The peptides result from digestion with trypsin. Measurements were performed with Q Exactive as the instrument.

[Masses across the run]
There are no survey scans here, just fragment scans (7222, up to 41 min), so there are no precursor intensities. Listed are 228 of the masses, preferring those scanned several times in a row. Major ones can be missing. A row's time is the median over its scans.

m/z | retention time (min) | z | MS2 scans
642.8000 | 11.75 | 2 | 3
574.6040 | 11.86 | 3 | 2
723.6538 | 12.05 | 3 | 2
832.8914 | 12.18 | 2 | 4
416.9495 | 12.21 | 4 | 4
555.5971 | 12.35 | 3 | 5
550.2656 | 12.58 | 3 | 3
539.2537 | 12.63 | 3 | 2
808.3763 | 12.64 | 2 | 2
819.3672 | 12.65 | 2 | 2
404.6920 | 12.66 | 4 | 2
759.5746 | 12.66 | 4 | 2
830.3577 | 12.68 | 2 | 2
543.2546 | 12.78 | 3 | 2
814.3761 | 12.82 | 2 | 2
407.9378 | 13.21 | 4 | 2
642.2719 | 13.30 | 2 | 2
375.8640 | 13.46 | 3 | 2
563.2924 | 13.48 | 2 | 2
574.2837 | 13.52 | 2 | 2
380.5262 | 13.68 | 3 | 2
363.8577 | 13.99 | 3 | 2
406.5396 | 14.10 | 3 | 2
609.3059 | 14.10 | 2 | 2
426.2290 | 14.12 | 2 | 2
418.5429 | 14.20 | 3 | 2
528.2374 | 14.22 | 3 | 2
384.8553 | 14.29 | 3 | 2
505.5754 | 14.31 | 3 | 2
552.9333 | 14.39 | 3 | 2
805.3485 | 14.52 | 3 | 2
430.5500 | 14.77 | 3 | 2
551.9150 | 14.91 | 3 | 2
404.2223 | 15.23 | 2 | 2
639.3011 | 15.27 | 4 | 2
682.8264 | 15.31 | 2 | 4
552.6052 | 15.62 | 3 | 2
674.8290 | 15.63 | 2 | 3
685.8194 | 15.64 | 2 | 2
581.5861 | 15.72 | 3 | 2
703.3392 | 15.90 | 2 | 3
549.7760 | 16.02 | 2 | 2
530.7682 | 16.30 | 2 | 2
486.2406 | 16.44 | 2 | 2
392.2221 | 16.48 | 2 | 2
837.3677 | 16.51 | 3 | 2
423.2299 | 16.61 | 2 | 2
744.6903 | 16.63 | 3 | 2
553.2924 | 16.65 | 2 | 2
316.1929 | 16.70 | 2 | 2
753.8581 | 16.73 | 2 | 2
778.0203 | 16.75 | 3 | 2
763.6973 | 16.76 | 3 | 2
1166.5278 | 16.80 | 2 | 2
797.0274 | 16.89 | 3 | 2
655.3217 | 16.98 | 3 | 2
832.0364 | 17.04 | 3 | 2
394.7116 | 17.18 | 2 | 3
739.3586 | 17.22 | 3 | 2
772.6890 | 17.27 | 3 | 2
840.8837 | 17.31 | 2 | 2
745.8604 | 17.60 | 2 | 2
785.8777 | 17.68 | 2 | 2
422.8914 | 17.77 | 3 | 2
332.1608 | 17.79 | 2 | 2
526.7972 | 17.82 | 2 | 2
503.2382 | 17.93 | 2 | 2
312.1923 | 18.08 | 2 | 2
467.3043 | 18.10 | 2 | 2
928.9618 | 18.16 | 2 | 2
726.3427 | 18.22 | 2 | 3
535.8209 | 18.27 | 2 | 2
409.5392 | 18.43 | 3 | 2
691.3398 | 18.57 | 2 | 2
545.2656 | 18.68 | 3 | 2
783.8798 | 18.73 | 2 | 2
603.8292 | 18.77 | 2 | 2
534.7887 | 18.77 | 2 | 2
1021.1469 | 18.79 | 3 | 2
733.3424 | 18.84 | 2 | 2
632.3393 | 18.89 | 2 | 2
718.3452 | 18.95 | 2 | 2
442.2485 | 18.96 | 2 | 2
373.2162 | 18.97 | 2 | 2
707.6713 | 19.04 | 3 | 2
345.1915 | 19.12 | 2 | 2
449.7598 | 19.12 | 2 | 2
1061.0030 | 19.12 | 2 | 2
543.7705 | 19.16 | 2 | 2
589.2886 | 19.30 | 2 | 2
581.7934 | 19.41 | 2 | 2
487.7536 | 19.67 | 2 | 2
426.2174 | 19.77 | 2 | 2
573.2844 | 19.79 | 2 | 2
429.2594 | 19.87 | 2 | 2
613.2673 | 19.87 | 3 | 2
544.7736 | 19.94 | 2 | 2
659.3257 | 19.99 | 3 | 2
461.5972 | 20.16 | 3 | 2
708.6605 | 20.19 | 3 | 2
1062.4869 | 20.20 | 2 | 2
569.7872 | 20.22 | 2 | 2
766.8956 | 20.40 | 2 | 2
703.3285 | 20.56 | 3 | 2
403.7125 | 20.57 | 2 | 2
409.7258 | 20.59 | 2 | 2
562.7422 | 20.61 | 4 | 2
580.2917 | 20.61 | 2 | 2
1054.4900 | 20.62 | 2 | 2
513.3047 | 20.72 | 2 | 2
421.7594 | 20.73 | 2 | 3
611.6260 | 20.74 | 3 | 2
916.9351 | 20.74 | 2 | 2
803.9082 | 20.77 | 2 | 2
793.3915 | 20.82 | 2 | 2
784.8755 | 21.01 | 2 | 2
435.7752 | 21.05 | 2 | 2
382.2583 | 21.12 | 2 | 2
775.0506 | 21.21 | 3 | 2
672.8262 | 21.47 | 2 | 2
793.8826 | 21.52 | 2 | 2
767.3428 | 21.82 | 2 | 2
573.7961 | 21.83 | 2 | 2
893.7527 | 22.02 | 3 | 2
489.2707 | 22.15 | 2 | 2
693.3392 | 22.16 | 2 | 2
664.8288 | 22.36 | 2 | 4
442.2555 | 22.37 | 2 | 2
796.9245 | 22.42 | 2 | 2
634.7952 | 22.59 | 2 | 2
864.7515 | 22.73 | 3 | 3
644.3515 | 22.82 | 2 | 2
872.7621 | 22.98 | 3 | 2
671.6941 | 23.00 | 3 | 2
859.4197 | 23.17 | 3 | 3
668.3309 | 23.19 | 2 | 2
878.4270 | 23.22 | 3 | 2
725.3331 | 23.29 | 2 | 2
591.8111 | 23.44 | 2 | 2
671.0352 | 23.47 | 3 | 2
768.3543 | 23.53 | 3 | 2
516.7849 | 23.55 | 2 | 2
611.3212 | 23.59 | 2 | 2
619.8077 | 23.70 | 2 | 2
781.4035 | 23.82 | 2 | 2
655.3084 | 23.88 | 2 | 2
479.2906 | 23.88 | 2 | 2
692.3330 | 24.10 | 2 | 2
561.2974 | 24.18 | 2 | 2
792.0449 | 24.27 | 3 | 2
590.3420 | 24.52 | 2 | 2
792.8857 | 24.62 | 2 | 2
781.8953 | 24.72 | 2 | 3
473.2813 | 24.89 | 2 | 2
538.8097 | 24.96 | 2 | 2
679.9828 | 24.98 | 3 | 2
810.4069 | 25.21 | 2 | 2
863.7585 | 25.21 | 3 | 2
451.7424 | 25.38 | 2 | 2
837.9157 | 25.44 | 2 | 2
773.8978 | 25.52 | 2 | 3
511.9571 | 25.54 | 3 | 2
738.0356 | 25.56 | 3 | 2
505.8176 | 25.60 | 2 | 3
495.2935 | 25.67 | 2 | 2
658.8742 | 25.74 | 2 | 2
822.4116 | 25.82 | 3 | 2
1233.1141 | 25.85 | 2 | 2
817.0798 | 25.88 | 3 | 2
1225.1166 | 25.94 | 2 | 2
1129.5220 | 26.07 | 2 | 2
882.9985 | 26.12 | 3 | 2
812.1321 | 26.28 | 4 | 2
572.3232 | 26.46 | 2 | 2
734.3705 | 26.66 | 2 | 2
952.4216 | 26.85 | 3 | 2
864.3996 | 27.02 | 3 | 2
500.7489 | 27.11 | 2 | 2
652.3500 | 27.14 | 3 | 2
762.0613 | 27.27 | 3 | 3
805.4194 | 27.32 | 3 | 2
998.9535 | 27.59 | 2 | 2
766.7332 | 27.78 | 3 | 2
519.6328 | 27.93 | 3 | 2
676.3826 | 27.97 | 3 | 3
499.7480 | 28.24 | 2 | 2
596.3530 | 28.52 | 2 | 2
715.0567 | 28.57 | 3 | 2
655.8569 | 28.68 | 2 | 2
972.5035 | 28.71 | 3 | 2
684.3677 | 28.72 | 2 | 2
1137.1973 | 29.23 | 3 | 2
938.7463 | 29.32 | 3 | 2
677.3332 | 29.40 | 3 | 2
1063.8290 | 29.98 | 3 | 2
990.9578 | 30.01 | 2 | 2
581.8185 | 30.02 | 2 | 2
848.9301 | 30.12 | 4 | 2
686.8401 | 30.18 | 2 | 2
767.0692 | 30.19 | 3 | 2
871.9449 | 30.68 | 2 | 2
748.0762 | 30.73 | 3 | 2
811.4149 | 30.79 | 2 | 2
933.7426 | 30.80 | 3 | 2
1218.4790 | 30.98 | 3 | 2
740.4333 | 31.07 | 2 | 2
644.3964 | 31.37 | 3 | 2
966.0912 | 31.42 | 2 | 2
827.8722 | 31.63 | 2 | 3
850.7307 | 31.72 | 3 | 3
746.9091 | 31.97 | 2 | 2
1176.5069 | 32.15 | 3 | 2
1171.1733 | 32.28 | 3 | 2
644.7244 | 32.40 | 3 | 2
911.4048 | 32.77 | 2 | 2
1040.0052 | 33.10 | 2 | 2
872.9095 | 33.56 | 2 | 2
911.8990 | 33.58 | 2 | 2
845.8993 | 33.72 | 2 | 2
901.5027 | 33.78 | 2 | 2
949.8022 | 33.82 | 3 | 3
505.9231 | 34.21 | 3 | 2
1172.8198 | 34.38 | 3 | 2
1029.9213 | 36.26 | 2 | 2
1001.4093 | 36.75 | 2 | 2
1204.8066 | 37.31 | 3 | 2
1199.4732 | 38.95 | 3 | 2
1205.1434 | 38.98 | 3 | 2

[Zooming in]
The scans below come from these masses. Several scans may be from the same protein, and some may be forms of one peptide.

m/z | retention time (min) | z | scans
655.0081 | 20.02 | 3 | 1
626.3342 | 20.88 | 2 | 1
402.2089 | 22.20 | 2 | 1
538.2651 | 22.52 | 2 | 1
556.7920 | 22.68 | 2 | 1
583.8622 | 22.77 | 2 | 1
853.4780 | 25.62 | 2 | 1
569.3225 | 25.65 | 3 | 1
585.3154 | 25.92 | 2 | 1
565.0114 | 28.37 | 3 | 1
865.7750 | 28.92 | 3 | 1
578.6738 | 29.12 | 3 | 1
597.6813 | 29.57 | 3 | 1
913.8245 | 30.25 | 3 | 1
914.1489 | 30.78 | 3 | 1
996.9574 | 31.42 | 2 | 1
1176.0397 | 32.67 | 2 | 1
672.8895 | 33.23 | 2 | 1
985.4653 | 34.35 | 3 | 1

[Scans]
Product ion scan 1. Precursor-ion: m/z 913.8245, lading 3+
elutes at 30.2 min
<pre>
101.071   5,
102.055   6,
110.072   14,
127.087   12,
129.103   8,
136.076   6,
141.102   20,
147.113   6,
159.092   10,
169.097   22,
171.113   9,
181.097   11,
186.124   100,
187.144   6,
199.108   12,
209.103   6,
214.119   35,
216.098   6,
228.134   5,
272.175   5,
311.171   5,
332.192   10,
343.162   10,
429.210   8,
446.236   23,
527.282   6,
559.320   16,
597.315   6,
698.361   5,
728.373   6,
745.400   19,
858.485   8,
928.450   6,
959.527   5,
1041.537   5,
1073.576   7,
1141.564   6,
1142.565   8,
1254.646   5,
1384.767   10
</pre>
Sequence: NVETTLFQHAITPTLNTLWINGQK (99%)
Assignments: Imm-Q at 101.071 | Imm-E at 102.055 | Imm-H at 110.072 | y1-H2O at 129.103 | y1 at 147.113 | Imm-W at 159.092 | TP-CO internal at 171.113 | TP-H2O internal at 181.097 | a2 at 186.124 | TP internal at 199.108 | HA internal at 209.103 | b2 at 214.119 | NT internal at 216.098 | LN internal at 228.134 | y3 at 332.192 | b3 at 343.162 | y4-NH3 at 429.210 | y4 at 446.236 | PTLNT internal at 527.282 | y5 at 559.320 | y6-NH3 at 728.373 | y6 at 745.400 | y7 at 858.485 | y8 at 959.527 | y9 at 1073.576 | b10 at 1141.564 | b10 iso1 at 1142.565 | b11 at 1254.646 | y12 at 1384.767

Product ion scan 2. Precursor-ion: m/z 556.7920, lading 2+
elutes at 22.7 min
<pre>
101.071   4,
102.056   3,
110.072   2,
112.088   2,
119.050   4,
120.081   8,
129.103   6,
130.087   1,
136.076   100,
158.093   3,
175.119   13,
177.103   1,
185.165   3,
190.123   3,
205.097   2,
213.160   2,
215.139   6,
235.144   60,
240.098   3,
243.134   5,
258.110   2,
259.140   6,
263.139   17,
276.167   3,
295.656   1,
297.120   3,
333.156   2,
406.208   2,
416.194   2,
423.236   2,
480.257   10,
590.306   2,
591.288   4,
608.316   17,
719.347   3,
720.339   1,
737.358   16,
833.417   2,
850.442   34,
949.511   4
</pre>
Sequence: YVLEQGFTR (99%)
Assignments: Imm-Q at 101.071 | Imm-E at 102.056 | Imm-R-NH3 at 112.088 | Imm-F at 120.081 | Imm-Y at 136.076 | y1-NH3 at 158.093 | y1 at 175.119 | GF-CO internal at 177.103 | VL-CO internal at 185.165 | GF internal at 205.097 | VL internal at 213.160 | LE-CO internal at 215.139 | a2 at 235.144 | EQ-H2O internal at 240.098 | LE internal at 243.134 | EQ internal at 258.110 | y2-NH3 at 259.140 | b2 at 263.139 | y2 at 276.167 | y5-H2O(2+) at 295.656 | QGF internal at 333.156 | y3-NH3 at 406.208 | y3 at 423.236 | y4 at 480.257 | y5-H2O at 590.306 | y5-NH3 at 591.288 | y5 at 608.316 | y6-H2O at 719.347 | y6-NH3 at 720.339 | y6 at 737.358 | y7-NH3 at 833.417 | y7 at 850.442 | y8 at 949.511

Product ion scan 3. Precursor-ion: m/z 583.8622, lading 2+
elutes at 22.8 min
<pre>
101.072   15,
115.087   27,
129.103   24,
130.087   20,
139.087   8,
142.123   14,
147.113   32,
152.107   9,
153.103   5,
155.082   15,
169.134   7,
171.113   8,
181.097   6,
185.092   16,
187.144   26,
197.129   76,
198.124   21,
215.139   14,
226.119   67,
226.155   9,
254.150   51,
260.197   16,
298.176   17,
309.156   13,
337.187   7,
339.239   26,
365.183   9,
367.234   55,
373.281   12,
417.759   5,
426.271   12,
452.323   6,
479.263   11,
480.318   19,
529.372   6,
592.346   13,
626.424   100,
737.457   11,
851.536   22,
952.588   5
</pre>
Sequence: LTTPQPGVIIK (99%)
Assignments: Imm-Q at 101.072 | y1-H2O at 129.103 | y1-NH3 at 130.087 | y1 at 147.113 | PG internal at 155.082 | a2 at 187.144 | b2-H2O at 197.129 | PQ-CO internal at 198.124 | b2 at 215.139 | PQ internal at 226.119 | PGV internal at 254.150 | y2 at 260.197 | b3-H2O at 298.176 | PGVI internal at 367.234 | y3 at 373.281 | y8-NH3(2+) at 417.759 | y8(2+) at 426.271 | PQPGV internal at 479.263 | PGVII internal at 480.318 | y5 at 529.372 | PQPGVI internal at 592.346 | y6 at 626.424 | y7-NH3 at 737.457 | y8 at 851.536 | y9 at 952.588

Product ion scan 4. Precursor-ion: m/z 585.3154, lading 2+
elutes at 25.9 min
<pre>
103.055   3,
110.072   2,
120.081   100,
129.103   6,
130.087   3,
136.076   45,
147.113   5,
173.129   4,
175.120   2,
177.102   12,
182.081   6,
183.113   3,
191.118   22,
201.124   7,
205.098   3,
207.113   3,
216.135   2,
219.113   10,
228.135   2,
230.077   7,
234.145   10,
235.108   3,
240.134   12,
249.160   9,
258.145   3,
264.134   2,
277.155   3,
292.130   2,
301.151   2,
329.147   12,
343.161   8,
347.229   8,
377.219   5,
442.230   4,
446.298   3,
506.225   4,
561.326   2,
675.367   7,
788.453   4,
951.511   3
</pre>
Sequence: FAYINDVLSK (99%)
Assignments: Imm-F at 120.081 | y1-H2O at 129.103 | y1-NH3 at 130.087 | Imm-Y at 136.076 | y1 at 147.113 | LS-CO internal at 173.129 | LS-H2O internal at 183.113 | a2 at 191.118 | LS internal at 201.124 | AY-CO internal at 207.113 | y2-H2O at 216.135 | b2 at 219.113 | IN internal at 228.135 | ND internal at 230.077 | y2 at 234.145 | AY internal at 235.108 | YI-CO internal at 249.160 | YI internal at 277.155 | NDV internal at 329.147 | IND internal at 343.161 | y3 at 347.229 | INDV internal at 442.230 | y4 at 446.298 | YIND internal at 506.225 | y5 at 561.326 | y6 at 675.367 | y7 at 788.453 | y8 at 951.511

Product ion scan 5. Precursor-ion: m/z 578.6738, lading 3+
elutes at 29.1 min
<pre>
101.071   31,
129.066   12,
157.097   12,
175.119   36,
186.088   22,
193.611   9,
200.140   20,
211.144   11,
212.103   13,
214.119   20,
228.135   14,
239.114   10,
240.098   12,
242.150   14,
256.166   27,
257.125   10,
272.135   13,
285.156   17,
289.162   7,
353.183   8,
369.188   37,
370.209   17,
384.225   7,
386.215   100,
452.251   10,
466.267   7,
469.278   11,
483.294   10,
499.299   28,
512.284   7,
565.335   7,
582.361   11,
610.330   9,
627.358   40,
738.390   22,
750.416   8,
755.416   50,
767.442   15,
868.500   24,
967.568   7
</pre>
Sequence: VGVVNIGQVLQQIPNR (99%)
Assignments: Imm-Q at 101.071 | b2 at 157.097 | y1 at 175.119 | GQ internal at 186.088 | y3(2+) at 193.611 | NI-CO internal at 200.140 | IP internal at 211.144 | PN internal at 212.103 | VN internal at 214.119 | NI internal at 228.135 | LQ internal at 242.150 | b3 at 256.166 | QQ internal at 257.125 | y2-NH3 at 272.135 | NIG internal at 285.156 | y2 at 289.162 | y3-NH3 at 369.188 | LQQ internal at 370.209 | VNIG internal at 384.225 | y3 at 386.215 | b5-NH3 at 452.251 | b5 at 469.278 | LQQI internal at 483.294 | y4 at 499.299 | b6-NH3 at 565.335 | b6 at 582.361 | y5-NH3 at 610.330 | y5 at 627.358 | y6-NH3 at 738.390 | b8-NH3 at 750.416 | y6 at 755.416 | b8 at 767.442 | y7 at 868.500 | y8 at 967.568

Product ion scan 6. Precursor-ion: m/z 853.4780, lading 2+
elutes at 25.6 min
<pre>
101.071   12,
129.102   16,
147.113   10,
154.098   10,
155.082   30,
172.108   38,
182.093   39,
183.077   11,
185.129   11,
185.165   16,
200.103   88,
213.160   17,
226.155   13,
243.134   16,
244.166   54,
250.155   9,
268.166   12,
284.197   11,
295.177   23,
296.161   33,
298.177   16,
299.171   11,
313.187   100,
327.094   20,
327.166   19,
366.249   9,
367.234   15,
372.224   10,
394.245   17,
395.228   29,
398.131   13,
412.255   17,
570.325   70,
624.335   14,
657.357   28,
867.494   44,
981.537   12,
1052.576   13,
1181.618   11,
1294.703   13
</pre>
Sequence: QAIVLEANPLSPTGAPK (99%)
Assignments: a1 at 101.071 | y1-H2O at 129.102 | y1 at 147.113 | a2 at 172.108 | b2-H2O at 182.093 | b2-NH3 at 183.077 | AI internal at 185.129 | IV-CO internal at 185.165 | b2 at 200.103 | IV internal at 213.160 | y2-H2O at 226.155 | LE internal at 243.134 | y2 at 244.166 | AIV internal at 284.197 | b3-H2O at 295.177 | b3-NH3 at 296.161 | y3-NH3 at 298.177 | b3 at 313.187 | PTGA internal at 327.166 | y4 at 372.224 | b4-H2O at 394.245 | b4-NH3 at 395.228 | b4 at 412.255 | y6 at 570.325 | y7 at 657.357 | y9 at 867.494 | y10 at 981.537 | y11 at 1052.576 | y12 at 1181.618 | y13 at 1294.703

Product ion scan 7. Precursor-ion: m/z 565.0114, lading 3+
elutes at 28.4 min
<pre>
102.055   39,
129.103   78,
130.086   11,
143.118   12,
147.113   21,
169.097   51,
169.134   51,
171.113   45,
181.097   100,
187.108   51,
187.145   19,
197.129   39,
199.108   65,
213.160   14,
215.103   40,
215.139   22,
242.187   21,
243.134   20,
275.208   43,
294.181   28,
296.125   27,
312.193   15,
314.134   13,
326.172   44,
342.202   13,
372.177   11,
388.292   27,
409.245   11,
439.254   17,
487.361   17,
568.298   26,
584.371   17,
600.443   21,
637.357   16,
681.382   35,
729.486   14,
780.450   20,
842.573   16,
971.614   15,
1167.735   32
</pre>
Sequence: VDPTIPVELELVIKK (99%)
Assignments: Imm-E at 102.055 | y1-H2O at 129.103 | y1-NH3 at 130.086 | y1 at 147.113 | a2 at 187.108 | b2 at 215.103 | y2 at 275.208 | PTI-H2O internal at 294.181 | DPT-H2O internal at 296.125 | PTI internal at 312.193 | DPT internal at 314.134 | PVE internal at 326.172 | VEL internal at 342.202 | ELE internal at 372.177 | y3 at 388.292 | PTIP internal at 409.245 | IPVE internal at 439.254 | y4 at 487.361 | PVELE internal at 568.298 | y10(2+) at 584.371 | y5 at 600.443 | PTIPVE internal at 637.357 | PVELEL internal at 681.382 | y6 at 729.486 | y7 at 842.573 | y8 at 971.614 | y10 at 1167.735

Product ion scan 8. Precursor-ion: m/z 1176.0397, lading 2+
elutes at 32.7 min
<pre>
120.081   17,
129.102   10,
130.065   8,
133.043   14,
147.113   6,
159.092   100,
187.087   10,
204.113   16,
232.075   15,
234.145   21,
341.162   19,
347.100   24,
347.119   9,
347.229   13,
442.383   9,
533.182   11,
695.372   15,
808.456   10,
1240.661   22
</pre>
Sequence: ATWC(+57.02)ADYNEPTSFLNSFLSK (90%)
Assignments: Imm-F at 120.081 | y1-H2O at 129.102 | Imm-C(cam) at 133.043 | y1 at 147.113 | Imm-W at 159.092 | C(+57.02)A internal at 232.075 | y2 at 234.145 | b3-H2O at 341.162 | C(+57.02)AD internal at 347.100 | WC(+57.02) internal at 347.119 | y3 at 347.229 | WC(+57.02)AD internal at 533.182 | y6 at 695.372 | y7 at 808.456 | y11 at 1240.661

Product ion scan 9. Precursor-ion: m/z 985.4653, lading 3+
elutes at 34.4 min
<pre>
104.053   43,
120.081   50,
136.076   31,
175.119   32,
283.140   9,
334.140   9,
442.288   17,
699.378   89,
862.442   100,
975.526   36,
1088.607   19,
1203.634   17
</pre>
Sequence: GFSGTSSLEGQYGMMAFDLIYPANLER (60%)
Assignments: Imm-M at 104.053 | Imm-F at 120.081 | Imm-Y at 136.076 | y1 at 175.119 | PAN internal at 283.140 | AFD internal at 334.140 | y6 at 699.378 | y7 at 862.442 | y8 at 975.526 | y9 at 1088.607 | y10 at 1203.634

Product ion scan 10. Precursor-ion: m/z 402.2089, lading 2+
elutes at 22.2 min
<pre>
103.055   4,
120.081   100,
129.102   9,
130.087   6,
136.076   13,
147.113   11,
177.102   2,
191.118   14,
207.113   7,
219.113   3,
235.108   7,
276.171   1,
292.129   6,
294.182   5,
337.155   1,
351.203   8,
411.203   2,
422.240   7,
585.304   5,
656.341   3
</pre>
Sequence: FAYAGFK (99%)
Assignments: Imm-F at 120.081 | y1-H2O at 129.102 | y1-NH3 at 130.087 | Imm-Y at 136.076 | y1 at 147.113 | a2 at 191.118 | AY-CO internal at 207.113 | b2 at 219.113 | AY internal at 235.108 | y2-H2O at 276.171 | YAG internal at 292.129 | y2 at 294.182 | y3 at 351.203 | y4 at 422.240 | y5 at 585.304 | y6 at 656.341

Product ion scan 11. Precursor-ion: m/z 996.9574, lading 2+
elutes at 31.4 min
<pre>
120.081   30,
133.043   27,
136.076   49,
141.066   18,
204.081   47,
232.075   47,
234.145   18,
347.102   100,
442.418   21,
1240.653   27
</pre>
Sequence: C(+57.02)ADYNEPTSFLNSFLSK (90%)
Assignments: Imm-F at 120.081 | a1 at 133.043 | Imm-Y at 136.076 | a2 at 204.081 | b2 at 232.075 | y2 at 234.145 | b3 at 347.102 | y11 at 1240.653

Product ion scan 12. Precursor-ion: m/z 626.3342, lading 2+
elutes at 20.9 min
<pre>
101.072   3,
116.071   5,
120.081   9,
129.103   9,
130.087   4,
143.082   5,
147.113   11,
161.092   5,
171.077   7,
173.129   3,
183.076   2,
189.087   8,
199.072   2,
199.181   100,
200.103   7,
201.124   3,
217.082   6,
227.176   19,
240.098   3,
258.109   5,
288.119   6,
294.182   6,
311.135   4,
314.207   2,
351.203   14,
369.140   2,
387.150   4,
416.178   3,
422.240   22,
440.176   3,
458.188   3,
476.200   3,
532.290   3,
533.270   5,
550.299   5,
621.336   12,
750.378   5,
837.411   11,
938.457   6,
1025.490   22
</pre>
Sequence: LISTSEAQAGFK (99%)
Assignments: Imm-Q at 101.072 | Imm-F at 120.081 | y1-H2O at 129.103 | y1-NH3 at 130.087 | y1 at 147.113 | ST-CO internal at 161.092 | ST-H2O internal at 171.077 | IS-CO internal at 173.129 | ST internal at 189.087 | SE-H2O internal at 199.072 | a2 at 199.181 | AQ internal at 200.103 | IS internal at 201.124 | SE internal at 217.082 | b2 at 227.176 | SEA internal at 288.119 | y2 at 294.182 | b3 at 314.207 | y3 at 351.203 | SEAQ internal at 416.178 | y4 at 422.240 | y5-NH3 at 533.270 | y5 at 550.299 | y6 at 621.336 | y7 at 750.378 | y8 at 837.411 | y9 at 938.457 | y10 at 1025.490

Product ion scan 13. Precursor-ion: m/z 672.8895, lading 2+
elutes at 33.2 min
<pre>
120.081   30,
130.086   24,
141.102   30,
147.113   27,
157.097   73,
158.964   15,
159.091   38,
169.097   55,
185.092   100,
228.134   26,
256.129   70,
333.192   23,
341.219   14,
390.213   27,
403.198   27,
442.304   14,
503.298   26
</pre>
Sequence: SPAFILNVLGWK (99%)
Assignments: Imm-F at 120.081 | y1-NH3 at 130.086 | PA-CO internal at 141.102 | y1 at 147.113 | a2 at 157.097 | Imm-W at 159.091 | PA internal at 169.097 | b2 at 185.092 | a3 at 228.134 | b3 at 256.129 | y2 at 333.192 | ILN internal at 341.219 | y3 at 390.213 | b4 at 403.198 | y4 at 503.298

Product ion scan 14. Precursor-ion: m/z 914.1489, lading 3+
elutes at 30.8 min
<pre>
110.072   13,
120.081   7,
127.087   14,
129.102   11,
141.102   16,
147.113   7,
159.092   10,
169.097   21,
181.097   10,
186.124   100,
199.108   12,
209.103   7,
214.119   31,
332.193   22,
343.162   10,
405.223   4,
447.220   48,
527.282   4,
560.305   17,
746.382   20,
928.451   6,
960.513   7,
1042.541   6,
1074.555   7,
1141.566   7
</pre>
Relative to scan 1, the neutral mass is about 0.97 Da heavier. Shared peaks include that scan's b2, b3, b10, y1 and y3. Shifted by that mass: scan 1's y4 to 447.220, y5 to 560.305, y6 to 746.382, y8 to 960.513, y9 to 1074.555.
Sequence: NVETTLFQHAITPTLNTLWIN(+0.98)GQK (90%)
Assignments: Imm-H at 110.072 | Imm-F at 120.081 | y1-H2O at 129.102 | y1 at 147.113 | Imm-W at 159.092 | TP-H2O internal at 181.097 | a2 at 186.124 | TP internal at 199.108 | HA internal at 209.103 | b2 at 214.119 | y3 at 332.193 | b3 at 343.162 | y4 at 447.220 | PTLNT internal at 527.282 | y5 at 560.305 | y6 at 746.382 | y8 at 960.513 | y9 at 1074.555 | b10 at 1141.566

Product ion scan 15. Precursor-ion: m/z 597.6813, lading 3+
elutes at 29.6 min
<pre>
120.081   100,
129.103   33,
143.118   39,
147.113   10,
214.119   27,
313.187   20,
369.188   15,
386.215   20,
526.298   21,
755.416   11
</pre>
Sequence: (+57.02)-VGVVNIGQVLQQIPNR (40%)
Assignments: a1 at 129.103 | b2 at 214.119 | b3 at 313.187 | y3-NH3 at 369.188 | y3 at 386.215 | b5 at 526.298 | y6 at 755.416

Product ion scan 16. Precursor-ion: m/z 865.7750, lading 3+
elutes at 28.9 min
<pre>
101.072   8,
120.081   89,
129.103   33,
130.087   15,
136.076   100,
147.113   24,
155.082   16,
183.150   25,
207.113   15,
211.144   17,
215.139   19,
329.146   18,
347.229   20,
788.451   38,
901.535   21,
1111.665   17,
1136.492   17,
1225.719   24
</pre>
Sequence: KDSGNTNQGSFYAGGPLIDNVLSLK (90%)
Assignments: Imm-Q at 101.072 | Imm-F at 120.081 | y1-H2O at 129.103 | y1-NH3 at 130.087 | Imm-Y at 136.076 | y1 at 147.113 | GP internal at 155.082 | PL-CO internal at 183.150 | PL internal at 211.144 | DNV internal at 329.146 | y3 at 347.229 | y7 at 788.451 | y8 at 901.535 | y10 at 1111.665 | b11 at 1136.492 | y12 at 1225.719

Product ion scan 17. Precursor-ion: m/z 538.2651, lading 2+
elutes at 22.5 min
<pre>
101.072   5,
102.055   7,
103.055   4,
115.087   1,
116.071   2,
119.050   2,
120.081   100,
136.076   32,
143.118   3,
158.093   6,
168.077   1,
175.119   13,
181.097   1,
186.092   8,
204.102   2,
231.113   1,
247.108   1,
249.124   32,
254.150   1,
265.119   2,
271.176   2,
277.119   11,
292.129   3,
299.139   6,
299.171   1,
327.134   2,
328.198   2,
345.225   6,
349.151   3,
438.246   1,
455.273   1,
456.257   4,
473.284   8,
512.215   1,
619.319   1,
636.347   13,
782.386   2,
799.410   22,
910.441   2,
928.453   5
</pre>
Sequence: FEYYQGIR (99%)
Assignments: Imm-Q at 101.072 | Imm-E at 102.055 | Imm-F at 120.081 | Imm-Y at 136.076 | y1-NH3 at 158.093 | y1 at 175.119 | a2 at 249.124 | y2-NH3 at 271.176 | b2 at 277.119 | YQ internal at 292.129 | YY-CO internal at 299.139 | QGI internal at 299.171 | YY internal at 327.134 | y3-NH3 at 328.198 | y3 at 345.225 | YQG internal at 349.151 | y4-H2O at 455.273 | y4-NH3 at 456.257 | y4 at 473.284 | YYQG internal at 512.215 | y5-NH3 at 619.319 | y5 at 636.347 | y6-NH3 at 782.386 | y6 at 799.410 | y7-H2O at 910.441 | y7 at 928.453

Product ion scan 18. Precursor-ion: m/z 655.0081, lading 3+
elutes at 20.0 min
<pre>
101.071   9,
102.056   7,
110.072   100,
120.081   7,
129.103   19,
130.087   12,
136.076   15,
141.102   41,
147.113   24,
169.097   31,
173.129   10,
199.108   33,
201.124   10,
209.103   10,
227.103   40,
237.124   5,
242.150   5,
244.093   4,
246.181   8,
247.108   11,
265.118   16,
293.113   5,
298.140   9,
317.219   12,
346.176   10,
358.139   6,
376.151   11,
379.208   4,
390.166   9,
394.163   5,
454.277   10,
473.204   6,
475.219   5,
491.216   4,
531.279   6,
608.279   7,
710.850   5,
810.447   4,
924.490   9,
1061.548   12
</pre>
Sequence: APEYTVLQHNDQLHAVK (99%)
Assignments: Imm-Q at 101.071 | Imm-E at 102.056 | Imm-H at 110.072 | y1-H2O at 129.103 | y1-NH3 at 130.087 | Imm-Y at 136.076 | a2 at 141.102 | y1 at 147.113 | b2 at 169.097 | TV-CO internal at 173.129 | PE-CO internal at 199.108 | TV internal at 201.124 | HA internal at 209.103 | PE internal at 227.103 | YT-CO internal at 237.124 | LQ internal at 242.150 | DQ internal at 244.093 | y2 at 246.181 | YT-H2O internal at 247.108 | YT internal at 265.118 | EY internal at 293.113 | b3 at 298.140 | y3 at 317.219 | NDQ internal at 358.139 | EYT-H2O internal at 376.151 | LQH internal at 379.208 | PEY internal at 390.166 | EYT internal at 394.163 | y4 at 454.277 | PEYT internal at 491.216 | y9(2+) at 531.279 | y7 at 810.447 | y8 at 924.490 | y9 at 1061.548

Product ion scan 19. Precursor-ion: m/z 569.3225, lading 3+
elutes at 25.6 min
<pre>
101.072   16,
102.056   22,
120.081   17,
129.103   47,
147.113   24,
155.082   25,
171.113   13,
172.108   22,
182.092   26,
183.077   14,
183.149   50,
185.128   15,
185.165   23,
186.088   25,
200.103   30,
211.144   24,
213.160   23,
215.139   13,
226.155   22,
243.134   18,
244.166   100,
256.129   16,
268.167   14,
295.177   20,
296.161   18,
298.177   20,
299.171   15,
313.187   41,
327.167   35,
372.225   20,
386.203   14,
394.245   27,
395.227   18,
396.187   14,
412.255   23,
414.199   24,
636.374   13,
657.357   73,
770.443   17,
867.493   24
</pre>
The same neutral mass as scan 6, at another charge and at about the same time. Recurring here: scan 6's b2, b3, b4, y1, y2, y4, y7 and y9.
Sequence: QAIVLEANPLSPTGAPK (99%)
Assignments: a1 at 101.072 | Imm-E at 102.056 | y1-H2O at 129.103 | y1 at 147.113 | a2 at 172.108 | b2-H2O at 182.092 | b2-NH3 at 183.077 | PL-CO internal at 183.149 | AI internal at 185.128 | IV-CO internal at 185.165 | AN internal at 186.088 | b2 at 200.103 | PL internal at 211.144 | IV internal at 213.160 | LE-CO internal at 215.139 | y2-H2O at 226.155 | LE internal at 243.134 | y2 at 244.166 | PTG internal at 256.129 | b3-H2O at 295.177 | b3-NH3 at 296.161 | y3-NH3 at 298.177 | b3 at 313.187 | PTGA internal at 327.167 | y4 at 372.225 | b4-H2O at 394.245 | b4-NH3 at 395.227 | b4 at 412.255 | b6-H2O at 636.374 | y7 at 657.357 | y8 at 770.443 | y9 at 867.493

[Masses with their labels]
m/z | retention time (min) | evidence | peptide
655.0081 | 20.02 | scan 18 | APEYTVLQHNDQLHAVK
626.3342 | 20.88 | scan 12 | LISTSEAQAGFK
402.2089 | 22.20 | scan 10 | FAYAGFK
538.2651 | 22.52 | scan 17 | FEYYQGIR
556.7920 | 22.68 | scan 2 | YVLEQGFTR
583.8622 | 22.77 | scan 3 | LTTPQPGVIIK
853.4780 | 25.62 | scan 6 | QAIVLEANPLSPTGAPK
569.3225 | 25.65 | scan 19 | QAIVLEANPLSPTGAPK
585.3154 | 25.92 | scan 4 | FAYINDVLSK
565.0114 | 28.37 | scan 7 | VDPTIPVELELVIKK
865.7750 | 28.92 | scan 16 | KDSGNTNQGSFYAGGPLIDNVLSLK
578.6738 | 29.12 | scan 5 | VGVVNIGQVLQQIPNR
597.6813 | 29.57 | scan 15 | (+57.02)-VGVVNIGQVLQQIPNR (only a guess)
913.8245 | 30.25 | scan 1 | NVETTLFQHAITPTLNTLWINGQK
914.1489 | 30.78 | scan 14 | NVETTLFQHAITPTLNTLWIN(+0.98)GQK
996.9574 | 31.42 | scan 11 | C(+57.02)ADYNEPTSFLNSFLSK
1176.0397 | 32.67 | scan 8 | ATWC(+57.02)ADYNEPTSFLNSFLSK
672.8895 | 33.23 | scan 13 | SPAFILNVLGWK
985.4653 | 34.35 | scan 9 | GFSGTSSLEGQYGMMAFDLIYPANLER (uncertain)